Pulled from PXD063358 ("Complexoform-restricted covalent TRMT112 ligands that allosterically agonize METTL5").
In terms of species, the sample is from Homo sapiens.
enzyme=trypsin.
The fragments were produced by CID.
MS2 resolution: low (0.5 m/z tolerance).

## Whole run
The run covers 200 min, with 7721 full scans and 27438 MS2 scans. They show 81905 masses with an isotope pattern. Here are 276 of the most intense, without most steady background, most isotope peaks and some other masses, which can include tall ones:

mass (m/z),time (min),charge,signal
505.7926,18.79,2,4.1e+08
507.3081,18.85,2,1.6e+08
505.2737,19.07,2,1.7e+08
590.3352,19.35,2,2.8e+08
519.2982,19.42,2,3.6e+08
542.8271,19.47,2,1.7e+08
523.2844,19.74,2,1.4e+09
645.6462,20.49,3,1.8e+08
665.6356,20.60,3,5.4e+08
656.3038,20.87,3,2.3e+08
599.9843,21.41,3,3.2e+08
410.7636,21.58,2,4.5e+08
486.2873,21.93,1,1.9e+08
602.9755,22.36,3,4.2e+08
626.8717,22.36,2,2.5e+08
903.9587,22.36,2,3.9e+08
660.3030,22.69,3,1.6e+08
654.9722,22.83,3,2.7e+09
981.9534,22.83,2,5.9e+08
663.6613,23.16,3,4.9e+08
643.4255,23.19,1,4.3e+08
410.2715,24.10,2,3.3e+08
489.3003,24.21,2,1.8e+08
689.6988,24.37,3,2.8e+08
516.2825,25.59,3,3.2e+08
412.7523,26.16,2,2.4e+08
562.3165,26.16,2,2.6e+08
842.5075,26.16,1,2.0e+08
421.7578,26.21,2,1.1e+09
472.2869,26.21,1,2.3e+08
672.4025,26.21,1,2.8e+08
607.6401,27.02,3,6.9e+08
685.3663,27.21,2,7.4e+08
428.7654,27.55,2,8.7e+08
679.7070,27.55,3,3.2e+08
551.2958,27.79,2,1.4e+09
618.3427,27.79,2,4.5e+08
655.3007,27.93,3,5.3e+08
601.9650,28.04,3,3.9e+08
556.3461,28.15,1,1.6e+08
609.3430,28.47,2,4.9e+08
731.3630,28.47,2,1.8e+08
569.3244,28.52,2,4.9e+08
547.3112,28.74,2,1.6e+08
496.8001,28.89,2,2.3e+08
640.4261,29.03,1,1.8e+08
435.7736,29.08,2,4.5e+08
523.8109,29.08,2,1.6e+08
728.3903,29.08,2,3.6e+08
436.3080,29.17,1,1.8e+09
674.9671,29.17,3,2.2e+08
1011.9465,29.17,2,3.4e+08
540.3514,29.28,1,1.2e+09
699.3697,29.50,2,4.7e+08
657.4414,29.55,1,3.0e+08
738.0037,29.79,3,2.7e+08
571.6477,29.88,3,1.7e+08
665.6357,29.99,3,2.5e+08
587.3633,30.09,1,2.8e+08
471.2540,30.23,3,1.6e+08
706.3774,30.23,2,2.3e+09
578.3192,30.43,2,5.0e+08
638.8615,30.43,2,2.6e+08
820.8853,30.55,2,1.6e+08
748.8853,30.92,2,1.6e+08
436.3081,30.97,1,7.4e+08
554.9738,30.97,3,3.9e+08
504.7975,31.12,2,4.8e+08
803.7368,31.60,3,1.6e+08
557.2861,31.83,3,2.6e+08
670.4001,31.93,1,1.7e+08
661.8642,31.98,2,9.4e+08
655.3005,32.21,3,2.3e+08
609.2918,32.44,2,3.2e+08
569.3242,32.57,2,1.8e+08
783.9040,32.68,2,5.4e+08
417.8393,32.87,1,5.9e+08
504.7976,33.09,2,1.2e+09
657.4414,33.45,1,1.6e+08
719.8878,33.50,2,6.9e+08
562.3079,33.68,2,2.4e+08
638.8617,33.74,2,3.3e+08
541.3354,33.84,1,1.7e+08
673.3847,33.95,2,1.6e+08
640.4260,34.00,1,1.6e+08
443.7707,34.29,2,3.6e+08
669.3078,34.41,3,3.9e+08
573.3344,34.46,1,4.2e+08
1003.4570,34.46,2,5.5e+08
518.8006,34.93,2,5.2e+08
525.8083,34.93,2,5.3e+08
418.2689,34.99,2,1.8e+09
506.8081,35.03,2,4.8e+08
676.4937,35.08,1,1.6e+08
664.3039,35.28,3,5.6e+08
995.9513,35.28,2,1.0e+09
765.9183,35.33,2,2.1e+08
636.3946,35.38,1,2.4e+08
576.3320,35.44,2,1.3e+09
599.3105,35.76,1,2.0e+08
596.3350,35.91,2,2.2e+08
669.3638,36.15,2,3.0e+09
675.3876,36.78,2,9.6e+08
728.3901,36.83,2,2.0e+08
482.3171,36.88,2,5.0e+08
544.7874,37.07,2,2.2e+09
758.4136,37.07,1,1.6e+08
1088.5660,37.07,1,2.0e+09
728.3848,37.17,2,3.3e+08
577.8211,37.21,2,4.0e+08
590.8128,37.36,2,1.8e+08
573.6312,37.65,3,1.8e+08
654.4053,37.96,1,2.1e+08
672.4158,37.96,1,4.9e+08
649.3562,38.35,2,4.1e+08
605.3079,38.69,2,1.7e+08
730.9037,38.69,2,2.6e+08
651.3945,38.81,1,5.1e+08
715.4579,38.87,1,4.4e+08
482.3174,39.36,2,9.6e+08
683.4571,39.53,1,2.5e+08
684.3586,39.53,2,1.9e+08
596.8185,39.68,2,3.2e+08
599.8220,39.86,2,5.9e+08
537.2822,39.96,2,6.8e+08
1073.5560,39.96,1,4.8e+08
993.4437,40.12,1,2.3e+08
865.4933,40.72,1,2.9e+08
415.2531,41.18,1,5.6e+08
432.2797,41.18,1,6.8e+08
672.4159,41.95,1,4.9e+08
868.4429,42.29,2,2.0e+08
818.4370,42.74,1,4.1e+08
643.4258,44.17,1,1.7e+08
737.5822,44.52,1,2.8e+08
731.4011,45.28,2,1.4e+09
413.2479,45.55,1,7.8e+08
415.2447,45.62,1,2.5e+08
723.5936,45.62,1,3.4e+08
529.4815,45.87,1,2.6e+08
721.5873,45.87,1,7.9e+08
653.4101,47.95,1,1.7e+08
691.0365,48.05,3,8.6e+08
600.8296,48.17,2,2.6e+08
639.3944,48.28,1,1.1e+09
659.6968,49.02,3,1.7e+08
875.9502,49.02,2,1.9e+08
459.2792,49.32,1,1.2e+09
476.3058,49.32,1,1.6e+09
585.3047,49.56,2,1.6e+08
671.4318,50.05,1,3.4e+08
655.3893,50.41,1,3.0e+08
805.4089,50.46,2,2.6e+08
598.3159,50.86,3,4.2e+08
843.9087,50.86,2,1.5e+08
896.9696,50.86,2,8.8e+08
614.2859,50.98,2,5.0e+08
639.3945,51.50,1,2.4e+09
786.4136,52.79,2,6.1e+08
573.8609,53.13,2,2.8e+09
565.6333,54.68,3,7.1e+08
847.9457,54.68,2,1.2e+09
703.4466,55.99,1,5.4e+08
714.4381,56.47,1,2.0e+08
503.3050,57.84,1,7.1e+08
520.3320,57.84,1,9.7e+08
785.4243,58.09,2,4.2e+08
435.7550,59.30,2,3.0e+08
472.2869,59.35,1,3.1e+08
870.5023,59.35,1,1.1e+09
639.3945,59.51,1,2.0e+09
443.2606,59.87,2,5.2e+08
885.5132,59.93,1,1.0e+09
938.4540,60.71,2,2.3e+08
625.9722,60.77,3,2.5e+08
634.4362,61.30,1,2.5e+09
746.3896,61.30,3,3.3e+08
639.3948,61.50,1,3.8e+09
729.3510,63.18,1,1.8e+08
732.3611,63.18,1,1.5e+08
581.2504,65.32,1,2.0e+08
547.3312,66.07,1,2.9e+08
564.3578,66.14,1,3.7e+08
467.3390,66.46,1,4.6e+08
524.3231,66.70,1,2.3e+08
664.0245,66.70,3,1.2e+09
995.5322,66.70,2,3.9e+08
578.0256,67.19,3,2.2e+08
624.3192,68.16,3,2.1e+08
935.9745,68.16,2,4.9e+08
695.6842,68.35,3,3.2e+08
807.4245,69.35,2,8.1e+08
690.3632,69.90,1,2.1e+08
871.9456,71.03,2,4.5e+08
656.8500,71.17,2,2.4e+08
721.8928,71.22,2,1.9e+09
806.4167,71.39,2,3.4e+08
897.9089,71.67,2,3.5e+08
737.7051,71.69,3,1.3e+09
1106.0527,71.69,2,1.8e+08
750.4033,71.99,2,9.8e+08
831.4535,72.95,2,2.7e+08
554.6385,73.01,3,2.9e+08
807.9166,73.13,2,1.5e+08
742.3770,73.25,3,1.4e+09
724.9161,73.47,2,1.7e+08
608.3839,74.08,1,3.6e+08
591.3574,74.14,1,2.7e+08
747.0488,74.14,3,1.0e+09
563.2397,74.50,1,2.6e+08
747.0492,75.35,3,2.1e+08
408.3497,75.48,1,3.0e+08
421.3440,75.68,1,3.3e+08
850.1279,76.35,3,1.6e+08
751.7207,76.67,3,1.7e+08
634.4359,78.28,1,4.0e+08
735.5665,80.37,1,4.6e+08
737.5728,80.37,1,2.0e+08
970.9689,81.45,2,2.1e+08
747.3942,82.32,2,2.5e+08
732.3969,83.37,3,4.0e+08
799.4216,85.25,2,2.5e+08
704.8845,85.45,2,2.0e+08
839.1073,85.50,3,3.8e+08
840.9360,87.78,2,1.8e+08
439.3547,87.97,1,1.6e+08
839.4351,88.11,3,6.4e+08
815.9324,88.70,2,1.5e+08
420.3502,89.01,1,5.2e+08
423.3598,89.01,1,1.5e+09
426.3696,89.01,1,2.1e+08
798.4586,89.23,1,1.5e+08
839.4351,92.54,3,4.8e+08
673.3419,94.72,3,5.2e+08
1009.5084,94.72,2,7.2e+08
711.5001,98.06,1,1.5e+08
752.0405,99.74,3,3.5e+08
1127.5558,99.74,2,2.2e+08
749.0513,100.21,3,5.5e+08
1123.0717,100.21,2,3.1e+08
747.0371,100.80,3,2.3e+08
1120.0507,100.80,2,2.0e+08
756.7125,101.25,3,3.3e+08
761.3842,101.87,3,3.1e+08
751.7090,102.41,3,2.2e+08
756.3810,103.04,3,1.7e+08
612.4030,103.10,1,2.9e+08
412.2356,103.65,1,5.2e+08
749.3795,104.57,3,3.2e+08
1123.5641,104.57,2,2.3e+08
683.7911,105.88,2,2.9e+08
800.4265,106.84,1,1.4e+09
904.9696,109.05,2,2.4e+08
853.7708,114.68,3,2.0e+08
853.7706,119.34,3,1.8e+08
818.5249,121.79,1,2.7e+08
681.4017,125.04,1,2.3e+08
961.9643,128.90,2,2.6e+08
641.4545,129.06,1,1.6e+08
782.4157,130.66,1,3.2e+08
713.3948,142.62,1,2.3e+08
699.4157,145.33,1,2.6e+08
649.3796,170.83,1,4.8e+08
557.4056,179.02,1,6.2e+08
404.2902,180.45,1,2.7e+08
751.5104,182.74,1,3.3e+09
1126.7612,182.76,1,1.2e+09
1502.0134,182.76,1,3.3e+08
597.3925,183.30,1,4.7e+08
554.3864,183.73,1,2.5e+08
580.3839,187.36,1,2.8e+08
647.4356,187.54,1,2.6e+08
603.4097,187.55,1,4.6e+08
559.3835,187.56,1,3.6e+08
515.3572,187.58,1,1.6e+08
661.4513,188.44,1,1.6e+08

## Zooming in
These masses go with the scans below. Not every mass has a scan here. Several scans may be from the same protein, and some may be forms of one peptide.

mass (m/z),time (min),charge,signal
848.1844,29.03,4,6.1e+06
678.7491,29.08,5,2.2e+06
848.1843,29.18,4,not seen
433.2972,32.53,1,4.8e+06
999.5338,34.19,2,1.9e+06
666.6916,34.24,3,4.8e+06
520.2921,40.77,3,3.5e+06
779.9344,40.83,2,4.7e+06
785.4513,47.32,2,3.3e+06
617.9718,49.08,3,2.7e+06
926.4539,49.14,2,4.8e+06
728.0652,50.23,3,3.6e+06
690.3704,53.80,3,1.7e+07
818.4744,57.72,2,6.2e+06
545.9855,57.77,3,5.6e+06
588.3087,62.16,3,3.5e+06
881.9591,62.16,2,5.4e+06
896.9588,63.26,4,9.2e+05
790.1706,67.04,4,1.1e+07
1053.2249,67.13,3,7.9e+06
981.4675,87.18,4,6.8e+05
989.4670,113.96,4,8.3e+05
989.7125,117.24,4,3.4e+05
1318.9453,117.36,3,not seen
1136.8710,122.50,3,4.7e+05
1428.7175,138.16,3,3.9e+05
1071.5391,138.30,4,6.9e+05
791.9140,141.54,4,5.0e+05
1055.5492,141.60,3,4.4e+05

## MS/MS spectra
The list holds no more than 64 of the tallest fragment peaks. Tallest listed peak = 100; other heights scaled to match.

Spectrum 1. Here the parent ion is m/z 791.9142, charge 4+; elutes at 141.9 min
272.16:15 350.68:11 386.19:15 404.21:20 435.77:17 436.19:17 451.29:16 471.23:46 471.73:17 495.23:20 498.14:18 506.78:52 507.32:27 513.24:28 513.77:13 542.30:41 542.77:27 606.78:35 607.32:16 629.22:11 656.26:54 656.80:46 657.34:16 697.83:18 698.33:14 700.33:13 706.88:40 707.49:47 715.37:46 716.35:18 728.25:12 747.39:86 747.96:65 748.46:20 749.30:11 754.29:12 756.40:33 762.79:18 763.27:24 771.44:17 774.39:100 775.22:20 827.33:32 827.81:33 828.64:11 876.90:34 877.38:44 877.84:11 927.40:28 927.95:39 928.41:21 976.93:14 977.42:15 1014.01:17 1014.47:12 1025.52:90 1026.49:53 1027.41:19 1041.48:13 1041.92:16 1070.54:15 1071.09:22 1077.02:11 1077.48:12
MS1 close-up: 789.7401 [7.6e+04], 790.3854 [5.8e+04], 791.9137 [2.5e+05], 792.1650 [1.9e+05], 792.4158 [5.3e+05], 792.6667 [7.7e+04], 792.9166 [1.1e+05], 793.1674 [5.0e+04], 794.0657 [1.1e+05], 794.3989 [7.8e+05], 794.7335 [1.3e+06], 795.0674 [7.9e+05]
Suggested sequence: [+304.2071]-VPAAGAVAAAEVTVEDAEALPAAAGEQEPR 90%
Protein: Eukaryotic translation initiation factor 2-alpha kinase 3 (EIF2AK3, Q9NZJ5)
Fragment matches:
- 272.16: y2
- 715.37: y6
- 1025.52: y10
- 513.24: y10++
- 763.27: y15++
- 827.81: y16++
- 877.38: y17++
- 927.95: y18++
- 977.42: y19++
- 1041.92: y20++
- 1077.48: y21++
- 404.21: b1
- 700.33: b5
- 771.44: b6
- 1014.01: b19++
- 1070.54: b20++
- 698.33: y6-NH3
- 716.35: y6 isotope
- 1026.49: y10 isotope

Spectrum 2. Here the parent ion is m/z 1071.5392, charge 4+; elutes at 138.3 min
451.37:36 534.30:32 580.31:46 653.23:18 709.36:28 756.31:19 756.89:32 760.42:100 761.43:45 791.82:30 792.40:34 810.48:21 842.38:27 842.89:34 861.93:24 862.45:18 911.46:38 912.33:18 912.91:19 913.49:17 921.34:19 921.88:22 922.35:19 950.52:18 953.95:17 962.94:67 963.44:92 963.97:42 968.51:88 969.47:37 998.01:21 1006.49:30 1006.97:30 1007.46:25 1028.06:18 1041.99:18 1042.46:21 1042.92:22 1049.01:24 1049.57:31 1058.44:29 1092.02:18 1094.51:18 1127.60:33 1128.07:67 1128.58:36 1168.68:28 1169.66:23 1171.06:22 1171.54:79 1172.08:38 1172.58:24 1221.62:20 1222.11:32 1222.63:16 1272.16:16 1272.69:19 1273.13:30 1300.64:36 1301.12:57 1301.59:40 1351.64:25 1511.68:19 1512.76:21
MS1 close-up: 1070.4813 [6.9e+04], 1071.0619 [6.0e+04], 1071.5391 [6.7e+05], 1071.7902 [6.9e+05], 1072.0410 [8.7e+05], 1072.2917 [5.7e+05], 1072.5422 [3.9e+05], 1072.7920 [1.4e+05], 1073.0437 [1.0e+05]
Suggested sequence: [+304.2071]-ASAPEPPAEEEVATGTTSASDDLEALGTLSLGTTEEK[+304.2071] 99%
Protein: NCK-interacting protein with SH3 domain (NCKIPSD, Q9NZQ3)
Fragment matches:
- 451.37: y1
- 580.31: y2
- 709.36: y3
- 810.48: y4
- 911.46: y5
- 968.51: y6
- 1168.68: y8
- 1092.02: y18++
- 1128.07: y19++
- 1171.54: y20++
- 1222.11: y21++
- 1272.16: y22++
- 1301.12: y23++
- 1351.64: y24++
- 534.30: b3
- 760.42: b5
- 1511.68: b12
- 1094.51: b20++
- 950.52: y6-H2O
- 1006.49: b18-H2O++
- 1041.99: b19-H2O++
- 761.43: b5 isotope
- 912.33: y5 isotope
- 969.47: y6 isotope
- 1169.66: y8 isotope
- 1512.76: b12 isotope

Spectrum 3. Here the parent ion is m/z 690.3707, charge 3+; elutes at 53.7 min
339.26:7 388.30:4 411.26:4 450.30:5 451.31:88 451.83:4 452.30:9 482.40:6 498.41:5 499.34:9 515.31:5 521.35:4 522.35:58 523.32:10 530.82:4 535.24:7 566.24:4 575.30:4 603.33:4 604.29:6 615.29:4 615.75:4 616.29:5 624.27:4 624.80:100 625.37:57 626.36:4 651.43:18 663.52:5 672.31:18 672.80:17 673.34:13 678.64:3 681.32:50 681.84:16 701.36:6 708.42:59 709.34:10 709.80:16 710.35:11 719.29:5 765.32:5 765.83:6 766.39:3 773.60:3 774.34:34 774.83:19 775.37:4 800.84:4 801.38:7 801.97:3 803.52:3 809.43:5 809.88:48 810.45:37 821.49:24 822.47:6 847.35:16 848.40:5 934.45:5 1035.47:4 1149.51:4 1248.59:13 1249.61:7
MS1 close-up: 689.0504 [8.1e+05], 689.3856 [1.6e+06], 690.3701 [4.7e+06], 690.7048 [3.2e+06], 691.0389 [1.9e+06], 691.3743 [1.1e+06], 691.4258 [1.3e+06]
Suggested sequence: [+304.2071]-DDPSQSTNVLGEAK[+304.2071] 99%
Protein: Immunoglobulin G-binding protein A (spa, P38507, Staphylococcus aureus), a common contaminant
Fragment matches:
- 451.31: y1
- 522.35: y2
- 651.43: y3
- 708.42: y4
- 821.49: y5
- 411.26: y5++
- 535.24: b2
- 847.35: b5
- 934.45: b6
- 1035.47: b7
- 1149.51: b8
- 575.30: b8++
- 1248.59: b9
- 624.80: b9++
- 681.32: b10++
- 709.80: b11++
- 774.34: b12++
- 809.88: b13++
- 803.52: y5-H2O
- 566.24: b8-H2O++
- 615.75: b9-H2O++
- 672.31: b10-H2O++
- 765.32: b12-H2O++
- 800.84: b13-H2O++
- 604.29: a3
- 523.32: y2 isotope
- 709.34: y4 isotope
- 822.47: y5 isotope
- 848.40: b5 isotope
- 1249.61: b9 isotope

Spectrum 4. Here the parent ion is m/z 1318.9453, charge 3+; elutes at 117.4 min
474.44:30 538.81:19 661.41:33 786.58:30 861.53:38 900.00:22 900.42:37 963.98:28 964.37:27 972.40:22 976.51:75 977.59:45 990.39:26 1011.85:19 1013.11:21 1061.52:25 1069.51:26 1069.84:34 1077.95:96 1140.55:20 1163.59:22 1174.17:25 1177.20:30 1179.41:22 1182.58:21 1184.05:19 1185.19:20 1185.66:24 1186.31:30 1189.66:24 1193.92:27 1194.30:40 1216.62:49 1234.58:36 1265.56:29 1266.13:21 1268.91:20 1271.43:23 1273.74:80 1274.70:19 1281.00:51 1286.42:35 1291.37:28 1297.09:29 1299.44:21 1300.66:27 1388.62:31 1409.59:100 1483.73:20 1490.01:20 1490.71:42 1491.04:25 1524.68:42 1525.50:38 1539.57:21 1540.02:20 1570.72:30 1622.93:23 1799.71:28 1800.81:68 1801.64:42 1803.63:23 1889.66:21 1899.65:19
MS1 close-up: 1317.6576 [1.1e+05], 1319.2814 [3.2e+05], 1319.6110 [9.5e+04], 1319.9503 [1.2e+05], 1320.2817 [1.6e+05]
Suggested sequence: [+304.2071]-GSLVVTN[+0.9840]GGVEHDLDQIDYIDSC[+57.0215]TAEEEEAEVR 85%
Protein: DISP complex protein LRCH3 (LRCH3, Q96II8)
Fragment matches:
- 474.44: y4
- 990.39: y8
- 1061.52: y9
- 1409.59: y12
- 1524.68: y13
- 1800.81: y15
- 1490.01: y26++
- 661.41: b4
- 976.51: b7
- 1189.66: b10
- 1570.72: b13
- 900.42: b15++
- 963.98: b16++
- 1077.95: b18++
- 1273.74: b21++
- 972.40: y8-H2O
- 1184.05: y20-H2O++
- 1300.66: b11-H2O
- 861.53: y7 or b6
- 977.59: b7 isotope
- 1525.50: y13 isotope
- 1801.64: y15 isotope

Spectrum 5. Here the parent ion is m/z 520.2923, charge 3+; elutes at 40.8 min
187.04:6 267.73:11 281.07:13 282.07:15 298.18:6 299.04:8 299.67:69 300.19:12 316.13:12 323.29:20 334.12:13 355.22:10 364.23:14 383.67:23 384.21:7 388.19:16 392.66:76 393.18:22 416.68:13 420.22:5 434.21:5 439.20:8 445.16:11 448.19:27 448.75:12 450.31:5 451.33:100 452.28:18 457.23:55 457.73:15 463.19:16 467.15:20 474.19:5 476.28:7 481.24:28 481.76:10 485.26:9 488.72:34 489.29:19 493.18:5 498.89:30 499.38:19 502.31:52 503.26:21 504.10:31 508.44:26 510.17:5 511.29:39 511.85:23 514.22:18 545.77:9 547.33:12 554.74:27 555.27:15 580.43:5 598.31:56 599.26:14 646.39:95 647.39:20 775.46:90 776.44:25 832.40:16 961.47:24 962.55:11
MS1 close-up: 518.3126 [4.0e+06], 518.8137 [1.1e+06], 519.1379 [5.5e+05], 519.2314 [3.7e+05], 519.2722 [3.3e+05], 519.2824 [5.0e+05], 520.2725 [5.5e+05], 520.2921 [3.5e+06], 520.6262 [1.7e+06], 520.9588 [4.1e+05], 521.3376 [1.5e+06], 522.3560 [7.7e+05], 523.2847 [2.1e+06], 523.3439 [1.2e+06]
Suggested sequence: [+304.2071]-ELVEGEM[+15.9949]K[+304.2071] 99%
Protein: Scaffold attachment factor B1 (SAFB, Q15424)
Fragment matches:
- 451.33: y1
- 598.31: y2
- 299.67: y2++
- 364.23: y3++
- 392.66: y4++
- 457.23: y5++
- 434.21: b1
- 547.33: b2
- 646.39: b3
- 775.46: b4
- 388.19: b4++
- 832.40: b5
- 416.68: b5++
- 961.47: b6
- 481.24: b6++
- 580.43: y2-H2O
- 545.77: b7-H2O++
- 452.28: y1 isotope
- 599.26: y2 isotope
- 647.39: b3 isotope
- 776.44: b4 isotope
- 962.55: b6 isotope

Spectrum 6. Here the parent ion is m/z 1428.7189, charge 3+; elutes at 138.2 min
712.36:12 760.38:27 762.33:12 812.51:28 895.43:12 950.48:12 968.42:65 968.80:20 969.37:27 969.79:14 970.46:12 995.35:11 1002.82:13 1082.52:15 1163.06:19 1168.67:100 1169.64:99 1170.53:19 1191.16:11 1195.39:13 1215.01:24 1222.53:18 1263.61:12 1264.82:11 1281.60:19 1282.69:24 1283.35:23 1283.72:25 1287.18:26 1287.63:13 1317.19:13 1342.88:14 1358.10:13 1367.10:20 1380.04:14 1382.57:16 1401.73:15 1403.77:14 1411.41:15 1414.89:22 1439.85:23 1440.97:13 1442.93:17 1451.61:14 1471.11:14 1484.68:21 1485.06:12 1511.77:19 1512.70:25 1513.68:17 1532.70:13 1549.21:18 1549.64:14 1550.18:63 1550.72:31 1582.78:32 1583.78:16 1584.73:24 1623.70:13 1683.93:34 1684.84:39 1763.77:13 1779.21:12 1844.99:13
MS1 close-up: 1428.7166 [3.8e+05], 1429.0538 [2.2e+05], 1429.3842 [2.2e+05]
Suggested sequence: [+304.2071]-ASAPEPPAEEEVATGTTSASDDLEALGTLSLGTTEEK[+304.2071] with an M+1 precursor 90%
Protein: NCK-interacting protein with SH3 domain (NCKIPSD, Q9NZQ3)
Fragment matches:
- 968.42: y6
- 1168.67: y8
- 1281.60: y9
- 1439.85: y11
- 812.51: y13++
- 760.38: b5
- 1283.72: b10
- 1511.77: b12
- 1582.78: b13
- 1683.93: b14
- 1451.61: b27++
- 950.48: y6-H2O
- 1440.97: y11 isotope
- 1583.78: b13 isotope
- 1684.84: b14 isotope

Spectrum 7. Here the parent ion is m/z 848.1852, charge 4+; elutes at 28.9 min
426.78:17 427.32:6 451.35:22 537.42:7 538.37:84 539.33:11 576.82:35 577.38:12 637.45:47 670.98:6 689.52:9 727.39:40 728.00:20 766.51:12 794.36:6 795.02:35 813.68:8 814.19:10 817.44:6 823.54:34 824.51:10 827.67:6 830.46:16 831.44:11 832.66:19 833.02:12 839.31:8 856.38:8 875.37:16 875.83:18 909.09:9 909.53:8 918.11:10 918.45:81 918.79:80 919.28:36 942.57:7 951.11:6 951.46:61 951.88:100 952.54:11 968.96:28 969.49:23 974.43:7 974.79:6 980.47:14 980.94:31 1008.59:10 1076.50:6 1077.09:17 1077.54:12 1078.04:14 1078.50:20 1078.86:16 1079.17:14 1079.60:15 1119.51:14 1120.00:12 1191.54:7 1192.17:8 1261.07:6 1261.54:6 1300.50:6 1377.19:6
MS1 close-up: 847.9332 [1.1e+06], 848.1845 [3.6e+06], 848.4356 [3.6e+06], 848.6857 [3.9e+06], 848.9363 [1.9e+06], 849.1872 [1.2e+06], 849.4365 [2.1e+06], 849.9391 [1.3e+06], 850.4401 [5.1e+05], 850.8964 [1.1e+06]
Suggested sequence: [+304.2071]-K[+304.2071]DQGDGEDSRSPEAATEGGAGEVSK[+304.2071] 99%
Protein: Rho GTPase-activating protein 30 (ARHGAP30, Q7Z6I6)
Fragment matches:
- 451.35: y1
- 538.37: y2
- 637.45: y3
- 766.51: y4
- 823.54: y5
- 1008.59: y8
- 968.96: y17++
- 1119.51: y20++
- 426.78: b2++
- 576.82: b5++
- 727.39: b8++
- 1076.50: b15++
- 1191.54: b17++
- 833.02: b19+++
- 1377.19: b22++
- 918.45: b22+++
- 951.88: b23+++
- 980.94: b24+++
- 795.02: b17+++ or y14-H2O++
- 539.33: y2 isotope
- 824.51: y5 isotope

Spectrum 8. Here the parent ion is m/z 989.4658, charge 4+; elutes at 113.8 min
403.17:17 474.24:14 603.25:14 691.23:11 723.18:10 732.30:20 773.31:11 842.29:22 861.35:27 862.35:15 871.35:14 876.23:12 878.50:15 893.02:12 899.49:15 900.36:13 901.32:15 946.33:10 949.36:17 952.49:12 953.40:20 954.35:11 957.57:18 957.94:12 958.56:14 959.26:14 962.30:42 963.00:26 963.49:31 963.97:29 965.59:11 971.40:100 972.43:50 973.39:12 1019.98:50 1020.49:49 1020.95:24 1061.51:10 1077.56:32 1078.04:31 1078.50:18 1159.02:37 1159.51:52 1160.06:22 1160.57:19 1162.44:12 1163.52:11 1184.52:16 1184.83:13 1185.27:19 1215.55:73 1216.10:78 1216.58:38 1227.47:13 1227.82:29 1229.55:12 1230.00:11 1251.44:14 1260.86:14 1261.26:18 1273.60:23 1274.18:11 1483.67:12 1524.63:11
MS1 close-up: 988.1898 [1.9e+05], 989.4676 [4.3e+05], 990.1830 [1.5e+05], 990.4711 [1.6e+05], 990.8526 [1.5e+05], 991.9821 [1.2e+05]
Suggested sequence: [+304.2071]-GSLVVTNGGVEHDLDQIDYIDSC[+57.0215]TAEEEEAEVR with an M+1 precursor 65% or [+304.2071]-GSLVVTN[+0.9840]GGVEHDLDQIDYIDSC[+57.0215]TAEEEEAEVR 20%
Protein: DISP complex protein LRCH3 (LRCH3, Q96II8)
Fragment matches under the best match:
- 403.17: y3
- 474.24: y4
- 603.25: y5
- 732.30: y6
- 861.35: y7
- 1061.51: y9
- 1162.44: y10
- 1524.63: y13
- 899.49: b15++
- 963.97: b16++
- 1019.98: b17++
- 1077.56: b18++
- 1159.51: b19++
- 1216.10: b20++
- 1273.60: b21++
- 957.57: b7-H2O
- 862.35: y7 isotope

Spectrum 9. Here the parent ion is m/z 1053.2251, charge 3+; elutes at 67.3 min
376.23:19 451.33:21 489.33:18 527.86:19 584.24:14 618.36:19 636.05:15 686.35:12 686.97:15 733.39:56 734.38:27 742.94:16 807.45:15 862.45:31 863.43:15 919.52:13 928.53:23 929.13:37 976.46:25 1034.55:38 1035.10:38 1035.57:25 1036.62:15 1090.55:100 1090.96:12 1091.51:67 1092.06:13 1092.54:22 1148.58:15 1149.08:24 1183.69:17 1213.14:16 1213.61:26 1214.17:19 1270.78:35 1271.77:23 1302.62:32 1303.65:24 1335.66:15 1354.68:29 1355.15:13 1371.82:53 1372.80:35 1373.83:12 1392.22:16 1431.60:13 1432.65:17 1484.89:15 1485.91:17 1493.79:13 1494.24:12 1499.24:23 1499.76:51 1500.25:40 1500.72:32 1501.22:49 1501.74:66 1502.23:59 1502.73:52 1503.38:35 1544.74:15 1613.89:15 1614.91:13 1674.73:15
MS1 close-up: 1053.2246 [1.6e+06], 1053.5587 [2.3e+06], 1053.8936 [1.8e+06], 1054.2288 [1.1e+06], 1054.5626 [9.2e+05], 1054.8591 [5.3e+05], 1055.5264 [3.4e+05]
Suggested sequence: [+304.2071]-AIEDEGGNPDEIEITSEGNK[+304.2071]K[+304.2071] 99%
Protein: Scaffold attachment factor B1 (SAFB, Q15424)
Fragment matches:
- 451.33: y1
- 527.86: y4++
- 1183.69: y5
- 1270.78: y6
- 636.05: y6++
- 1371.82: y7
- 686.35: y7++
- 1484.89: y8
- 742.94: y8++
- 1613.89: y9
- 807.45: y9++
- 928.53: y11++
- 1034.55: y13++
- 1092.06: y14++
- 1149.08: y16++
- 1213.61: y17++
- 1335.66: y19++
- 376.23: b1
- 489.33: b2
- 618.36: b3
- 733.39: b4
- 862.45: b5
- 919.52: b6
- 976.46: b7
- 1090.55: b8
- 1302.62: b10
- 1431.60: b11
- 1544.74: b12
- 1354.68: b20++
- 734.38: b4 isotope
- 863.43: b5 isotope
- 1271.77: y6 isotope
- 1303.65: b10 isotope
- 1372.80: y7 isotope
- 1485.91: y8 isotope
- 1614.91: y9 isotope

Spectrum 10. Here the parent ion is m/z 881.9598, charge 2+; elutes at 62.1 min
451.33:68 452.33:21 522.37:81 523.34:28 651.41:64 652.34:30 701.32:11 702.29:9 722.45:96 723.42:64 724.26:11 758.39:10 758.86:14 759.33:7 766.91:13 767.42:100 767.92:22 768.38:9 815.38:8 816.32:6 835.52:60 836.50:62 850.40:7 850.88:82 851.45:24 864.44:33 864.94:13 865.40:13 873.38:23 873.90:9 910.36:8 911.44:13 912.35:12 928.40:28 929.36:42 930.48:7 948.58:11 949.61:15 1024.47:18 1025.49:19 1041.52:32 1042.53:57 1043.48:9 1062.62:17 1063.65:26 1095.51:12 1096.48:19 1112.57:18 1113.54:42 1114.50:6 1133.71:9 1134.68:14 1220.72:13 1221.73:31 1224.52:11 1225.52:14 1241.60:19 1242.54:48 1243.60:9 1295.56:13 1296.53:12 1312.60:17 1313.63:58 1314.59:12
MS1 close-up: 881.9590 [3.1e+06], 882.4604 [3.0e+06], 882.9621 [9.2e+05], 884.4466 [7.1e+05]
Suggested sequence: DDPSQSANLLAEAK[+304.2071] 99%
Protein: Immunoglobulin G-binding protein A (spa, P38507, Staphylococcus aureus), a common contaminant
Fragment matches:
- 451.33: y1
- 522.37: y2
- 651.41: y3
- 722.45: y4
- 835.52: y5
- 948.58: y6
- 1062.62: y7
- 1133.71: y8
- 1220.72: y9
- 767.42: y12++
- 701.32: b7
- 815.38: b8
- 928.40: b9
- 1041.52: b10
- 1112.57: b11
- 1241.60: b12
- 1312.60: b13
- 910.36: b9-H2O
- 911.44: b9-NH3
- 1024.47: b10-NH3
- 1095.51: b11-NH3
- 1224.52: b12-NH3
- 1295.56: b13-NH3
- 452.33: y1 isotope
- 523.34: y2 isotope
- 652.34: y3 isotope
- 1296.53: b13-NH3 isotope

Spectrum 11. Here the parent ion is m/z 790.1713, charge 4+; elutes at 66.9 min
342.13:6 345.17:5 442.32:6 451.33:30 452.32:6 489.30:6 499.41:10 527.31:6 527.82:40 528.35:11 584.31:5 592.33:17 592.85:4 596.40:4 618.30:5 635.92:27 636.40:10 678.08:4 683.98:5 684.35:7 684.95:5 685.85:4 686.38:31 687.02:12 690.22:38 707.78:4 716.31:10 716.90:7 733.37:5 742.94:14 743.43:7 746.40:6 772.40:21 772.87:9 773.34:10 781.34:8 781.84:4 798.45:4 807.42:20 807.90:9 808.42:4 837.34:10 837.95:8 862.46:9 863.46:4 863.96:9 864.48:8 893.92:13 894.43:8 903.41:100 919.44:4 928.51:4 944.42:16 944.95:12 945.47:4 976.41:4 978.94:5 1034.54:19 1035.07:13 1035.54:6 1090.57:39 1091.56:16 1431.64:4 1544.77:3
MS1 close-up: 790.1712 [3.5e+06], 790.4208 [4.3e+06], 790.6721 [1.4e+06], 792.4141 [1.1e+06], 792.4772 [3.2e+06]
Same neutral mass as scan 9, at another charge and at about the same time. Recurring here: that scan's b12, y1, y4++, y6++, y7++, y8++, y9++ and y13++.
Suggested sequence: [+304.2071]-AIEDEGGNPDEIEITSEGNK[+304.2071]K[+304.2071] 99%
Protein: Scaffold attachment factor B1 (SAFB, Q15424)
Fragment matches:
- 451.33: y1
- 442.32: y2++
- 499.41: y3++
- 527.82: y4++
- 592.33: y5++
- 635.92: y6++
- 686.38: y7++
- 742.94: y8++
- 807.42: y9++
- 863.96: y10++
- 1034.54: y13++
- 690.22: y13+++
- 489.30: b2
- 618.30: b3
- 733.37: b4
- 862.46: b5
- 919.44: b6
- 976.41: b7
- 1090.57: b8
- 1431.64: b11
- 716.31: b11++
- 1544.77: b12
- 772.87: b12++
- 837.34: b13++
- 893.92: b14++
- 944.42: b15++
- 978.94: b16-H2O++
- 452.32: y1 isotope
- 863.46: b5 isotope

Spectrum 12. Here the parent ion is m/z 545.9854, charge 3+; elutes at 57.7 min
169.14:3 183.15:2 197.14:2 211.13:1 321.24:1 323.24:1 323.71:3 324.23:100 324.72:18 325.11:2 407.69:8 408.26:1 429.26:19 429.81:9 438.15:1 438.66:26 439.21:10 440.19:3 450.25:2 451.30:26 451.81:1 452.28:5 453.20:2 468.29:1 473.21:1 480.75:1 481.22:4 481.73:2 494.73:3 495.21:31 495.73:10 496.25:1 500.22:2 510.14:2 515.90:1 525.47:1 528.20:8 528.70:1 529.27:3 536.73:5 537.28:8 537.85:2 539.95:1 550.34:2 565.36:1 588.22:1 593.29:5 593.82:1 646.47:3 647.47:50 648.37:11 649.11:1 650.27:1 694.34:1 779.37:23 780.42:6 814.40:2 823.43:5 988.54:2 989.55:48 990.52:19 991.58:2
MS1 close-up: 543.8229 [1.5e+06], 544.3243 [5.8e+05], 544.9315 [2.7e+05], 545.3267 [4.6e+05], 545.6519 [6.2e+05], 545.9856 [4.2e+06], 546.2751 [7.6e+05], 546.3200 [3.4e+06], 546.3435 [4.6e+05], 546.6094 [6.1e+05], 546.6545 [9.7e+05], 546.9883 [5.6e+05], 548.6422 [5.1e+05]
Suggested sequence: [+304.2071]-DTEEPLPVK[+304.2071] 99%
Protein: Protein SON (SON, P18583)
Fragment matches:
- 451.30: y1
- 550.34: y2
- 647.47: y3
- 324.23: y3++
- 429.26: y5++
- 779.37: b4
- 438.66: b5++
- 989.55: b6
- 495.21: b6++
- 593.29: b8++
- 648.37: y3 isotope
- 780.42: b4 isotope
- 990.52: b6 isotope

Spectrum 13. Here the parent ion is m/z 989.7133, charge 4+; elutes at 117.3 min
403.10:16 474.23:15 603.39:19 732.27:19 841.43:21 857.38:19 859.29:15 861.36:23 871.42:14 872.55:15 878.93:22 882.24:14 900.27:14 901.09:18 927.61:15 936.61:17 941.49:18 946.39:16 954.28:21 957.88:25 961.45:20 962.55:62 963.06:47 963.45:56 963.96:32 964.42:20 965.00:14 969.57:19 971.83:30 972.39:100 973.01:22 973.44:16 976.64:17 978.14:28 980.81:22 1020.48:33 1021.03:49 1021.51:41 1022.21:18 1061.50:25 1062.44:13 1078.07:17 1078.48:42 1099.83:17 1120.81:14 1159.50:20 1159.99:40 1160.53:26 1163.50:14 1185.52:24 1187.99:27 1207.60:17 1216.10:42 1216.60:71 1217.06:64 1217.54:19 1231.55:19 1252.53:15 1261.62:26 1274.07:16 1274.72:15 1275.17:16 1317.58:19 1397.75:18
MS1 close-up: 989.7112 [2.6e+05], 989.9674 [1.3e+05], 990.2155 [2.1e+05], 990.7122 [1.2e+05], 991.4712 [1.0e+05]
Suggested sequence: [+304.2071]-GSLVVTN[+0.9840]GGVEHDLDQIDYIDSC[+57.0215]TAEEEEAEVR with an M+1 precursor 85%
Protein: DISP complex protein LRCH3 (LRCH3, Q96II8)
Fragment matches:
- 403.10: y3
- 474.23: y4
- 603.39: y5
- 732.27: y6
- 861.36: y7
- 1061.50: y9
- 901.09: y15++
- 976.64: b7
- 1021.03: b17++
- 1078.48: b18++
- 1159.99: b19++
- 1216.60: b20++
- 1274.07: b21++
- 1317.58: b22++
- 1062.44: y9 isotope

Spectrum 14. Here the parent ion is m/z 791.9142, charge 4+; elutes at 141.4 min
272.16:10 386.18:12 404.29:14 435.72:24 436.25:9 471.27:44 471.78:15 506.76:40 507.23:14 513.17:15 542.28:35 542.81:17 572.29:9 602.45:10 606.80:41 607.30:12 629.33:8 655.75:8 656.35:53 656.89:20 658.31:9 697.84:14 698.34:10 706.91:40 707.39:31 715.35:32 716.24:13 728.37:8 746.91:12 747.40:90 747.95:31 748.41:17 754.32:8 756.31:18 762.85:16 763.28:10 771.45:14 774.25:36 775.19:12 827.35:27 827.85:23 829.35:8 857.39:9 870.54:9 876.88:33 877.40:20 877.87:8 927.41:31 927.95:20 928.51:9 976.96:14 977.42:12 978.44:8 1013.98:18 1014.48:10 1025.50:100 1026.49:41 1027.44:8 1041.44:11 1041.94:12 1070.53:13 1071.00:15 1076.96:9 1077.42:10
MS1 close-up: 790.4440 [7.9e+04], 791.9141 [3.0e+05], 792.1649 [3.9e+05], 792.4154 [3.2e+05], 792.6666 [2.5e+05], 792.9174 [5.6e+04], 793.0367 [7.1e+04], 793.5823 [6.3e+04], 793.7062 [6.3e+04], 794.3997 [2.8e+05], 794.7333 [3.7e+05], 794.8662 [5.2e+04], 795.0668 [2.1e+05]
Same precursor as scan 1 and at about the same time. Shared peaks include that scan's y2, y6, y10, y15++, y16++, y19++, y20++ and y21++.
Suggested sequence: [+304.2071]-VPAAGAVAAAEVTVEDAEALPAAAGEQEPR 99%
Protein: Eukaryotic translation initiation factor 2-alpha kinase 3 (EIF2AK3, Q9NZJ5)
Fragment matches:
- 272.16: y2
- 658.31: y5
- 715.35: y6
- 857.39: y8
- 1025.50: y10
- 762.85: y15++
- 827.35: y16++
- 876.88: y17++
- 927.41: y18++
- 976.96: y19++
- 1041.94: y20++
- 1077.42: y21++
- 404.29: b1
- 572.29: b3
- 771.45: b6
- 870.54: b7
- 1013.98: b19++
- 1070.53: b20++
- 698.34: y6-NH3
- 716.24: y6 isotope
- 1026.49: y10 isotope

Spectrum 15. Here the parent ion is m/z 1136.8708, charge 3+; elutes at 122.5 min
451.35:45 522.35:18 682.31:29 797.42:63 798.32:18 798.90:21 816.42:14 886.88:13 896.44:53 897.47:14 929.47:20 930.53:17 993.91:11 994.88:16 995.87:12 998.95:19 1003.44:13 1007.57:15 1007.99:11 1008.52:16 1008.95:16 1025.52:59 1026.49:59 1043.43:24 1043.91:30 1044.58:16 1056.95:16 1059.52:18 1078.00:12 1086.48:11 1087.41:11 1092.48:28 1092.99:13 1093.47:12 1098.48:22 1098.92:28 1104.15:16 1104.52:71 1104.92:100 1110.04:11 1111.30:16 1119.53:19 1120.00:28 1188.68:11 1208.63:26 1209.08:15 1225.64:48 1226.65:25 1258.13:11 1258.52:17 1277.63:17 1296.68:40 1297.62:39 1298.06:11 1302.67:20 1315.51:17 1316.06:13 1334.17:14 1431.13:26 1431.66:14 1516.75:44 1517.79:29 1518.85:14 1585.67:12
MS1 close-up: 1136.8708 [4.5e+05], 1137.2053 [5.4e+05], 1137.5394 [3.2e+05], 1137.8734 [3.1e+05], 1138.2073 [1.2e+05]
Suggested sequence: [+304.2071]-AGGYYLEEDTLSEGS[+79.9663]GVASLEVDC[+57.0215]AK[+304.2071] 45% or [+304.2071]-AGGYYLEEDTLS[+79.9663]EGSGVASLEVDC[+57.0215]AK[+304.2071] 45% or [+304.2071]-AGGYYLEEDT[+79.9663]LSEGSGVASLEVDC[+57.0215]AK[+304.2071] 5%
Protein: Rho GTPase-activating protein 30 (ARHGAP30, Q7Z6I6)
Fragment matches under the best match:
- 451.35: y1
- 522.35: y2
- 682.31: y3
- 797.42: y4
- 896.44: y5
- 1025.52: y6
- 1225.64: y8
- 1296.68: y9
- 1003.44: y16++
- 816.42: b5
- 929.47: b6
- 1302.67: b9
- 1516.75: b11
- 1056.95: b17++
- 1092.48: b18++
- 1585.67: b12-H2O
- 1043.91: b18-H3PO4++
- 1431.13: b25-H3PO4++
- 1007.57: b16++ or y6-H2O
- 1104.52: precursor-H3PO4+++
- 798.32: y4 isotope
- 897.47: y5 isotope
- 1226.65: y8 isotope
- 1297.62: y9 isotope
- 1517.79: b11 isotope

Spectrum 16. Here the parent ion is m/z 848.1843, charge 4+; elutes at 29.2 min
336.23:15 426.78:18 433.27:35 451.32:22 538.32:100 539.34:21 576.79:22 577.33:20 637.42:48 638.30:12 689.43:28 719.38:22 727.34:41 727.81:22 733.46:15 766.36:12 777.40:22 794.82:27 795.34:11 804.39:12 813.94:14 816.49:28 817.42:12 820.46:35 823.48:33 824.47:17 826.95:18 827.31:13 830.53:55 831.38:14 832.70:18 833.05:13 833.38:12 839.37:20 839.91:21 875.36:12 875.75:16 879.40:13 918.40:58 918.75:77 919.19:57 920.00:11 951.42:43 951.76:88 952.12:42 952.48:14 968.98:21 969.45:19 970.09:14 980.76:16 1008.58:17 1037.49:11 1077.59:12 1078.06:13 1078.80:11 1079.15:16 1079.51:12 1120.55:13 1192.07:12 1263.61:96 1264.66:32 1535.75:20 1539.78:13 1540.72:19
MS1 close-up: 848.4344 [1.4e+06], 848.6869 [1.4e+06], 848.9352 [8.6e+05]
Same precursor as scan 7 and at about the same time. The peaks in common include scan 7's b23+++, y1, y2, y3, y4, y5, y8 and y17++.
Suggested sequence: [+304.2071]-K[+304.2071]DQGDGEDSRSPEAATEGGAGEVSK[+304.2071] 99%
Protein: Rho GTPase-activating protein 30 (ARHGAP30, Q7Z6I6)
Fragment matches:
- 451.32: y1
- 538.32: y2
- 637.42: y3
- 766.36: y4
- 823.48: y5
- 1008.58: y8
- 968.98: y17++
- 426.78: b2++
- 1037.49: b4
- 576.79: b5++
- 727.34: b8++
- 1540.72: b9
- 1192.07: b17++
- 813.94: b18+++
- 833.05: b19+++
- 875.75: b21+++
- 918.75: b22+++
- 951.76: b23+++
- 433.27: y1-H2O
- 1120.55: y9-NH3
- 794.82: b17+++ or y14-H2O++
- 804.39: y14++ or y22+++
- 980.76: b24+++ or b3
- 539.34: y2 isotope
- 638.30: y3 isotope
- 824.47: y5 isotope

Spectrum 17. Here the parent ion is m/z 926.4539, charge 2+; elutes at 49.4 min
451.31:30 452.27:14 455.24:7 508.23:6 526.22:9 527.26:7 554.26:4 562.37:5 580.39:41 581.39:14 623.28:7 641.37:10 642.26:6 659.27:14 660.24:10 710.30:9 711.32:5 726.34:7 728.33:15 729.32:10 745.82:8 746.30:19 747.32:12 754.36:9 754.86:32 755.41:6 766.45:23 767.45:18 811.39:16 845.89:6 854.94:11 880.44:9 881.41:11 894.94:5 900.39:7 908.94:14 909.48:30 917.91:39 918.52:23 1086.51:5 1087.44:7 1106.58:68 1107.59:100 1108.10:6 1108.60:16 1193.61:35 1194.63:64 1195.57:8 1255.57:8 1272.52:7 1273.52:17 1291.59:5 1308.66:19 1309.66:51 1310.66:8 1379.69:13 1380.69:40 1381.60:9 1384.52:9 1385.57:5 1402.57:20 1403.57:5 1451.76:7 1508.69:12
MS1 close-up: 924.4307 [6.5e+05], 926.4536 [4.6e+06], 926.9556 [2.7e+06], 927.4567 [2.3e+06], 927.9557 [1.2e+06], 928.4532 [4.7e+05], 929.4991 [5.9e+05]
Suggested sequence: SGSIGAADSPENWEK[+304.2071] 99%
Protein: Abasic site processing protein HMCES (HMCES, Q96FZ2)
Fragment matches:
- 451.31: y1
- 580.39: y2
- 766.45: y3
- 880.44: y4
- 1106.58: y6
- 1193.61: y7
- 1308.66: y8
- 1379.69: y9
- 726.34: y10++
- 754.86: y11++
- 811.39: y12++
- 659.27: b8
- 746.30: b9
- 1086.51: b12
- 1272.52: b13
- 562.37: y2-H2O
- 1291.59: y8-NH3
- 455.24: b6-H2O
- 526.22: b7-H2O
- 641.37: b8-H2O
- 728.33: b9-H2O
- 1255.57: b13-NH3
- 1384.52: b14-NH3
- 917.91: precursor-H2O++
- 581.39: y2 isotope
- 1385.57: b14-NH3 isotope

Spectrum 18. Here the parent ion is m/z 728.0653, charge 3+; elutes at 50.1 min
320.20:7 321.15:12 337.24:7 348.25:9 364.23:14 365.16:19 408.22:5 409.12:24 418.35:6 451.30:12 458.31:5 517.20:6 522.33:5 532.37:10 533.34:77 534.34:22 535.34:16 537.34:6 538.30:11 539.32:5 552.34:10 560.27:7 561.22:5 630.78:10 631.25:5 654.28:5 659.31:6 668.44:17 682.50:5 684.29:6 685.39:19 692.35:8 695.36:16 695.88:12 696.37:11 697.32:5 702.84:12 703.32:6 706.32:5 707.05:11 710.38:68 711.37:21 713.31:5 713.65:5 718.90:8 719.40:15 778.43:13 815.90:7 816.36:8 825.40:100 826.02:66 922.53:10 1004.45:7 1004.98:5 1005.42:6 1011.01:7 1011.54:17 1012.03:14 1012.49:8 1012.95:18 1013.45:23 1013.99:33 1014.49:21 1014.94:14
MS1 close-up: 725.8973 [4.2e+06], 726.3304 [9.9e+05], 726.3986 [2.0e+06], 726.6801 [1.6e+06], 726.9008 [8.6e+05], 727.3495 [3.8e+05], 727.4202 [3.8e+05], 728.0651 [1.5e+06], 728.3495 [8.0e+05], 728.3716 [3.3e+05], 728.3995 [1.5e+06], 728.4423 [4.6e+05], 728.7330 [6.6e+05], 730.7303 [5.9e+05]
Suggested sequence: [+304.2071]-LDIREEAEGSPETK[+304.2071] 75%
Protein: Rho GTPase-activating protein 30 (ARHGAP30, Q7Z6I6), if the peptide is right
Fragment matches:
- 451.30: y1
- 552.34: y2
- 778.43: y4
- 922.53: y6
- 825.40: y12++
- 418.35: b1
- 533.34: b2
- 630.78: b8++
- 659.31: b9++
- 702.84: b10++
- 815.90: b12++
- 534.34: b2 isotope

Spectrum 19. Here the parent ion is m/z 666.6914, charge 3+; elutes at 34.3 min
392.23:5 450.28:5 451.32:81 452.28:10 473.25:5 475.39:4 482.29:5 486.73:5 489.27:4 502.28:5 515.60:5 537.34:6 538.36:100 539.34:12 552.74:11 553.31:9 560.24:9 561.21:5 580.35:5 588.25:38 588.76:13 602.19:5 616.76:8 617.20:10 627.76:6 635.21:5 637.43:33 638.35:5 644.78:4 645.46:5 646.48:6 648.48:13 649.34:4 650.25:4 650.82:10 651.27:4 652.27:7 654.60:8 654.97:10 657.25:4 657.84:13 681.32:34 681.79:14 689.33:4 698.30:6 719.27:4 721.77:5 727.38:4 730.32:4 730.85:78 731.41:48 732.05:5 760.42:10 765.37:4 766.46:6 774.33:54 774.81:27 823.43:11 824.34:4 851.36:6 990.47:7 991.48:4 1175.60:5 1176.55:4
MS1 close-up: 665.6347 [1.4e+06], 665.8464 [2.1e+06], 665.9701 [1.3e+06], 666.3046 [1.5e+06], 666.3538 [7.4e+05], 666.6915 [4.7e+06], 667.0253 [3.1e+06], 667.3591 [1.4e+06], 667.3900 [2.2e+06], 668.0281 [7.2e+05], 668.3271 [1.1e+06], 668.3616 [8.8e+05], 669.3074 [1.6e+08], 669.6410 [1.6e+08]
Relative to scan 16, this peptide measures about 1391.66 Da lighter. Shared peaks include that scan's y1, y2, y3, y4 and y5.
Suggested sequence: [+304.2071]-SPEAATEGGAGEVSK[+304.2071] 99%
Protein: Rho GTPase-activating protein 30 (ARHGAP30, Q7Z6I6)
Fragment matches:
- 451.32: y1
- 538.36: y2
- 637.43: y3
- 766.46: y4
- 823.43: y5
- 392.23: b1
- 489.27: b2
- 689.33: b4
- 760.42: b5
- 990.47: b7
- 552.74: b9++
- 1175.60: b10
- 588.25: b10++
- 617.20: b11++
- 681.32: b12++
- 730.85: b13++
- 774.33: b14++
- 560.24: y9-H2O++
- 452.28: y1 isotope
- 539.34: y2 isotope
- 638.35: y3 isotope
- 824.34: y5 isotope
- 991.48: b7 isotope
- 1176.55: b10 isotope

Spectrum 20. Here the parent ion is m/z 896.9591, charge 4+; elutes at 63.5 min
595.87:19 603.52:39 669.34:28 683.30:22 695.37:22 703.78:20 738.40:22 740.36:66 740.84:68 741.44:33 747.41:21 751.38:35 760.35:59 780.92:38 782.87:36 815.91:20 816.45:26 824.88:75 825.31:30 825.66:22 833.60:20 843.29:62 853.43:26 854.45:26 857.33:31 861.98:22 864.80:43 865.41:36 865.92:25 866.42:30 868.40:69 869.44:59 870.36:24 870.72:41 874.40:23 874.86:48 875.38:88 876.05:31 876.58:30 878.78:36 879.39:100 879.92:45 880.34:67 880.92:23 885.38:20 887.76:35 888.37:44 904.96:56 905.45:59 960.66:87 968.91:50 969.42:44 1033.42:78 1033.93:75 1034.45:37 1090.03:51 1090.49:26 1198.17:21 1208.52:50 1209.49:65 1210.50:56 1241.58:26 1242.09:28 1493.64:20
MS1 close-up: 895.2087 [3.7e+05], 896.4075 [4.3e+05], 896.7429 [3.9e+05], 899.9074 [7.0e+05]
Suggested sequence: SEPVK[+304.2071]EESSELEQPFAQDTSSVGPDRK[+304.2071] 90%
Protein: Scaffold attachment factor B1 (SAFB, Q15424) (or a close relative)
Fragment matches:
- 1493.64: y11
- 747.41: y11++
- 905.45: y14++
- 968.91: y15++
- 1033.42: y16++
- 1090.03: y17++
- 1198.17: y19++
- 1242.09: y20++
- 595.87: b8++
- 703.78: b10++
- 760.35: b11++
- 824.88: b12++

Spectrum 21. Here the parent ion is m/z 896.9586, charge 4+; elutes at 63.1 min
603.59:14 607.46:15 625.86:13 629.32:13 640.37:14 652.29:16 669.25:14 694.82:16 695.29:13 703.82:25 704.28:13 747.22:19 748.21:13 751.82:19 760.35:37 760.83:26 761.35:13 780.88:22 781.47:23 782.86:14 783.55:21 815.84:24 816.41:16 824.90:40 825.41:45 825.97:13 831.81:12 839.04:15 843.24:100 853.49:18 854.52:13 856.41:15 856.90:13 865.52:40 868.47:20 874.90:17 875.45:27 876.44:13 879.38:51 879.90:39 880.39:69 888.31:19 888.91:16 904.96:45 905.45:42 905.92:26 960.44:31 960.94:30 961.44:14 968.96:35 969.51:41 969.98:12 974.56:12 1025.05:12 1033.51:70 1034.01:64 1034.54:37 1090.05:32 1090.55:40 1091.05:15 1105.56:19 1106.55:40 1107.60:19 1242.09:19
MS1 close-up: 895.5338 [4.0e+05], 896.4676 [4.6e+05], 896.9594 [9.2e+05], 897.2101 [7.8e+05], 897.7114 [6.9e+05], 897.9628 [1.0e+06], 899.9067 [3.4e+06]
The same precursor as scan 20 and at about the same time. The peaks in common include scan 20's b10++, b11++, b12++, y14++, y15++ and y16++.
Suggested sequence: SEPVK[+304.2071]EESSELEQPFAQDTSSVGPDRK[+304.2071] 99%
Protein: Scaffold attachment factor B1 (SAFB, Q15424) (or a close relative)
Fragment matches:
- 607.46: y2
- 856.41: y13++
- 904.96: y14++
- 968.96: y15++
- 1033.51: y16++
- 1090.55: y17++
- 974.56: b6
- 703.82: b10++
- 760.35: b11++
- 824.90: b12++
- 888.91: b13++

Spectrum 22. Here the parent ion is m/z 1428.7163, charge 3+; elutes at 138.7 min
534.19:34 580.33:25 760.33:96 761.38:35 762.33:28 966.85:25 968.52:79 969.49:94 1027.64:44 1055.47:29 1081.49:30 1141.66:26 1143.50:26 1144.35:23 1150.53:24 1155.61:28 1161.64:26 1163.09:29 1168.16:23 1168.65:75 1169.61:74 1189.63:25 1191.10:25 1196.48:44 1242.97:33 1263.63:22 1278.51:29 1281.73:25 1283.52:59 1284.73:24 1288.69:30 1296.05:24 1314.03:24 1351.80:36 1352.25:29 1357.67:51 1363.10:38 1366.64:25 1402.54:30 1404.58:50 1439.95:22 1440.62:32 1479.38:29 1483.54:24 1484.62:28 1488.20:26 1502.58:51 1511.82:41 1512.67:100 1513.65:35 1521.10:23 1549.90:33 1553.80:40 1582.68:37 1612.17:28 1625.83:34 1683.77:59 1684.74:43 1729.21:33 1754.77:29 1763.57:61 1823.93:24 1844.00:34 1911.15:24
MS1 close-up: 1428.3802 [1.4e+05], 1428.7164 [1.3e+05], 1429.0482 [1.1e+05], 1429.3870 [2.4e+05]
Suggested sequence: [+304.2071]-ASAPEPPAEEEVATGTTSASDDLEALGTLSLGTTEEK[+304.2071] with an M+1 precursor 90%
Protein: NCK-interacting protein with SH3 domain (NCKIPSD, Q9NZQ3)
Fragment matches:
- 580.33: y2
- 968.52: y6
- 1081.49: y7
- 1168.65: y8
- 1281.73: y9
- 1439.95: y11
- 1911.15: y35++
- 534.19: b3
- 760.33: b5
- 1283.52: b10
- 1511.82: b12
- 1582.68: b13
- 1683.77: b14
- 1366.64: b25++
- 1150.53: y8-H2O
- 1823.93: b16-H2O
- 1263.63: y9-H2O or y22-NH3++
- 761.38: b5 isotope
- 1684.74: b14 isotope

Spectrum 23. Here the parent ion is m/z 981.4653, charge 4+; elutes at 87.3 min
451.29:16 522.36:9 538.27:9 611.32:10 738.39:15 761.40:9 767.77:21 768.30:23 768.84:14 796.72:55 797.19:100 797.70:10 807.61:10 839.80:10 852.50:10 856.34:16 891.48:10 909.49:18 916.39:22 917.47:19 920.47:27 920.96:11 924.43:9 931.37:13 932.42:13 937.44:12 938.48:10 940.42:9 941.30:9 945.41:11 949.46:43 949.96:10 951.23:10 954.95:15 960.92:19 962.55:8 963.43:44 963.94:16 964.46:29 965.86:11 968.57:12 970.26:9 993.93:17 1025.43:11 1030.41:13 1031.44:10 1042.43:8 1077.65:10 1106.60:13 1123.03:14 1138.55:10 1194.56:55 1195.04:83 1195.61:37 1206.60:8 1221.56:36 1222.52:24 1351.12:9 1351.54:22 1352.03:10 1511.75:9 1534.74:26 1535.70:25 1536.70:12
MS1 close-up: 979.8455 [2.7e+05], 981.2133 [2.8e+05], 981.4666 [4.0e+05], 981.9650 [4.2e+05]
Suggested sequence: [+304.2071]-N[+0.9840]GEENK[+304.2071]DDDNVFSSNLPSEPVDISTAM[+15.9949]SER with an M+1 precursor 45% or [+304.2071]-NGEEN[+0.9840]K[+304.2071]DDDNVFSSNLPSEPVDISTAM[+15.9949]SER with an M+1 precursor 15% or [+304.2071]-NGEENK[+304.2071]DDDN[+0.9840]VFSSNLPSEPVDISTAM[+15.9949]SER with an M+1 precursor 10%
Protein: Protein SON (SON, P18583), if the peptide is right
Fragment matches under the best match:
- 538.27: y4
- 797.19: y7
- 1025.43: y9
- 1221.56: y11
- 611.32: y11++
- 1534.74: y14
- 968.57: y18++
- 1042.43: y19++
- 1511.75: b8
- 920.47: b11++
- 993.93: b12++
- 1195.04: b16++
- 1351.54: b19++
- 1106.60: y10-H2O or y27+++
- 1222.52: y11 isotope
- 1535.70: y14 isotope

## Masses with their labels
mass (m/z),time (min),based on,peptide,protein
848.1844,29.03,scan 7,[+304.2071]-K[+304.2071]DQGDGEDSRSPEAATEGGAGEVSK[+304.2071],ARHGAP30
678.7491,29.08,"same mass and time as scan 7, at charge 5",[+304.2071]-K[+304.2071]DQGDGEDSRSPEAATEGGAGEVSK[+304.2071],ARHGAP30
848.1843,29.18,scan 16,[+304.2071]-K[+304.2071]DQGDGEDSRSPEAATEGGAGEVSK[+304.2071],ARHGAP30
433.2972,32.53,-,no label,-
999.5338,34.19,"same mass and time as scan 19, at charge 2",[+304.2071]-SPEAATEGGAGEVSK[+304.2071],ARHGAP30
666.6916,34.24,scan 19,[+304.2071]-SPEAATEGGAGEVSK[+304.2071],ARHGAP30
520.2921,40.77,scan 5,[+304.2071]-ELVEGEM[+15.9949]K[+304.2071],SAFB
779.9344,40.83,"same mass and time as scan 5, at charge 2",[+304.2071]-ELVEGEM[+15.9949]K[+304.2071],SAFB
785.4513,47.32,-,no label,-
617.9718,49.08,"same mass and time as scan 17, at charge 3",SGSIGAADSPENWEK[+304.2071],HMCES
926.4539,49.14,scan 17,SGSIGAADSPENWEK[+304.2071],HMCES
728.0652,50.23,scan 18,[+304.2071]-LDIREEAEGSPETK[+304.2071] (uncertain),"ARHGAP30, if the peptide is right"
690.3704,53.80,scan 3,[+304.2071]-DDPSQSTNVLGEAK[+304.2071],"spa of Staphylococcus aureus, a contaminant"
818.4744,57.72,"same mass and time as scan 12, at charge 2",[+304.2071]-DTEEPLPVK[+304.2071],SON
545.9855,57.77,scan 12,[+304.2071]-DTEEPLPVK[+304.2071],SON
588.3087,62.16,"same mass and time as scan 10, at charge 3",DDPSQSANLLAEAK[+304.2071],"spa of Staphylococcus aureus, a contaminant"
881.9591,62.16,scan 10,DDPSQSANLLAEAK[+304.2071],"spa of Staphylococcus aureus, a contaminant"
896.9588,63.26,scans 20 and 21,SEPVK[+304.2071]EESSELEQPFAQDTSSVGPDRK[+304.2071],SAFB (or a close relative)
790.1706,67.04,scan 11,[+304.2071]-AIEDEGGNPDEIEITSEGNK[+304.2071]K[+304.2071],SAFB
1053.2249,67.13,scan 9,[+304.2071]-AIEDEGGNPDEIEITSEGNK[+304.2071]K[+304.2071],SAFB
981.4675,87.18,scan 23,[+304.2071]-N[+0.9840]GEENK[+304.2071]DDDNVFSSNLPSEPVDISTAM[+15.9949]SER with an M+1 precursor (only a guess),"SON, if the peptide is right"
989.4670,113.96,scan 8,[+304.2071]-GSLVVTNGGVEHDLDQIDYIDSC[+57.0215]TAEEEEAEVR with an M+1 precursor (uncertain),LRCH3
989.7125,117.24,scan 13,[+304.2071]-GSLVVTN[+0.9840]GGVEHDLDQIDYIDSC[+57.0215]TAEEEEAEVR with an M+1 precursor,LRCH3
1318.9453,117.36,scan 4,[+304.2071]-GSLVVTN[+0.9840]GGVEHDLDQIDYIDSC[+57.0215]TAEEEEAEVR,LRCH3
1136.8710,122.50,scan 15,[+304.2071]-AGGYYLEEDTLSEGS[+79.9663]GVASLEVDC[+57.0215]AK[+304.2071] (site uncertain),ARHGAP30
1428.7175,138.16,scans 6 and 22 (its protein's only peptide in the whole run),[+304.2071]-ASAPEPPAEEEVATGTTSASDDLEALGTLSLGTTEEK[+304.2071] with an M+1 precursor,NCKIPSD (rests on one peptide)
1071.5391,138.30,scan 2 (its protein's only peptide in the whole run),[+304.2071]-ASAPEPPAEEEVATGTTSASDDLEALGTLSLGTTEEK[+304.2071],NCKIPSD (rests on one peptide)
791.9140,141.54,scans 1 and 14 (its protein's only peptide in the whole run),[+304.2071]-VPAAGAVAAAEVTVEDAEALPAAAGEQEPR,EIF2AK3 (rests on one peptide)
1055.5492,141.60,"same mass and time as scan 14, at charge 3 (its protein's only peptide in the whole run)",[+304.2071]-VPAAGAVAAAEVTVEDAEALPAAAGEQEPR,EIF2AK3 (rests on one peptide)

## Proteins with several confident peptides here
- Scans 3 and 10: 2 peptides of Immunoglobulin G-binding protein A (spa, P38507, Staphylococcus aureus), a common contaminant. These scans cover residues 131-144 and 189-202 of its 508 residues.
- Scans 5, 9, 11, 20 and 21: 3 peptides of Scaffold attachment factor B1 (SAFB, Q15424). These scans cover residues 64-84, 165-172 and 227-253 of its 915 residues. 1 of the peptides could also come from a close relative.
- Scans 7, 15, 16 and 19: 3 peptides of Rho GTPase-activating protein 30 (ARHGAP30, Q7Z6I6). These scans cover residues 812-836 and 851-876 of its 1101 residues. Scan 18 may belong here too.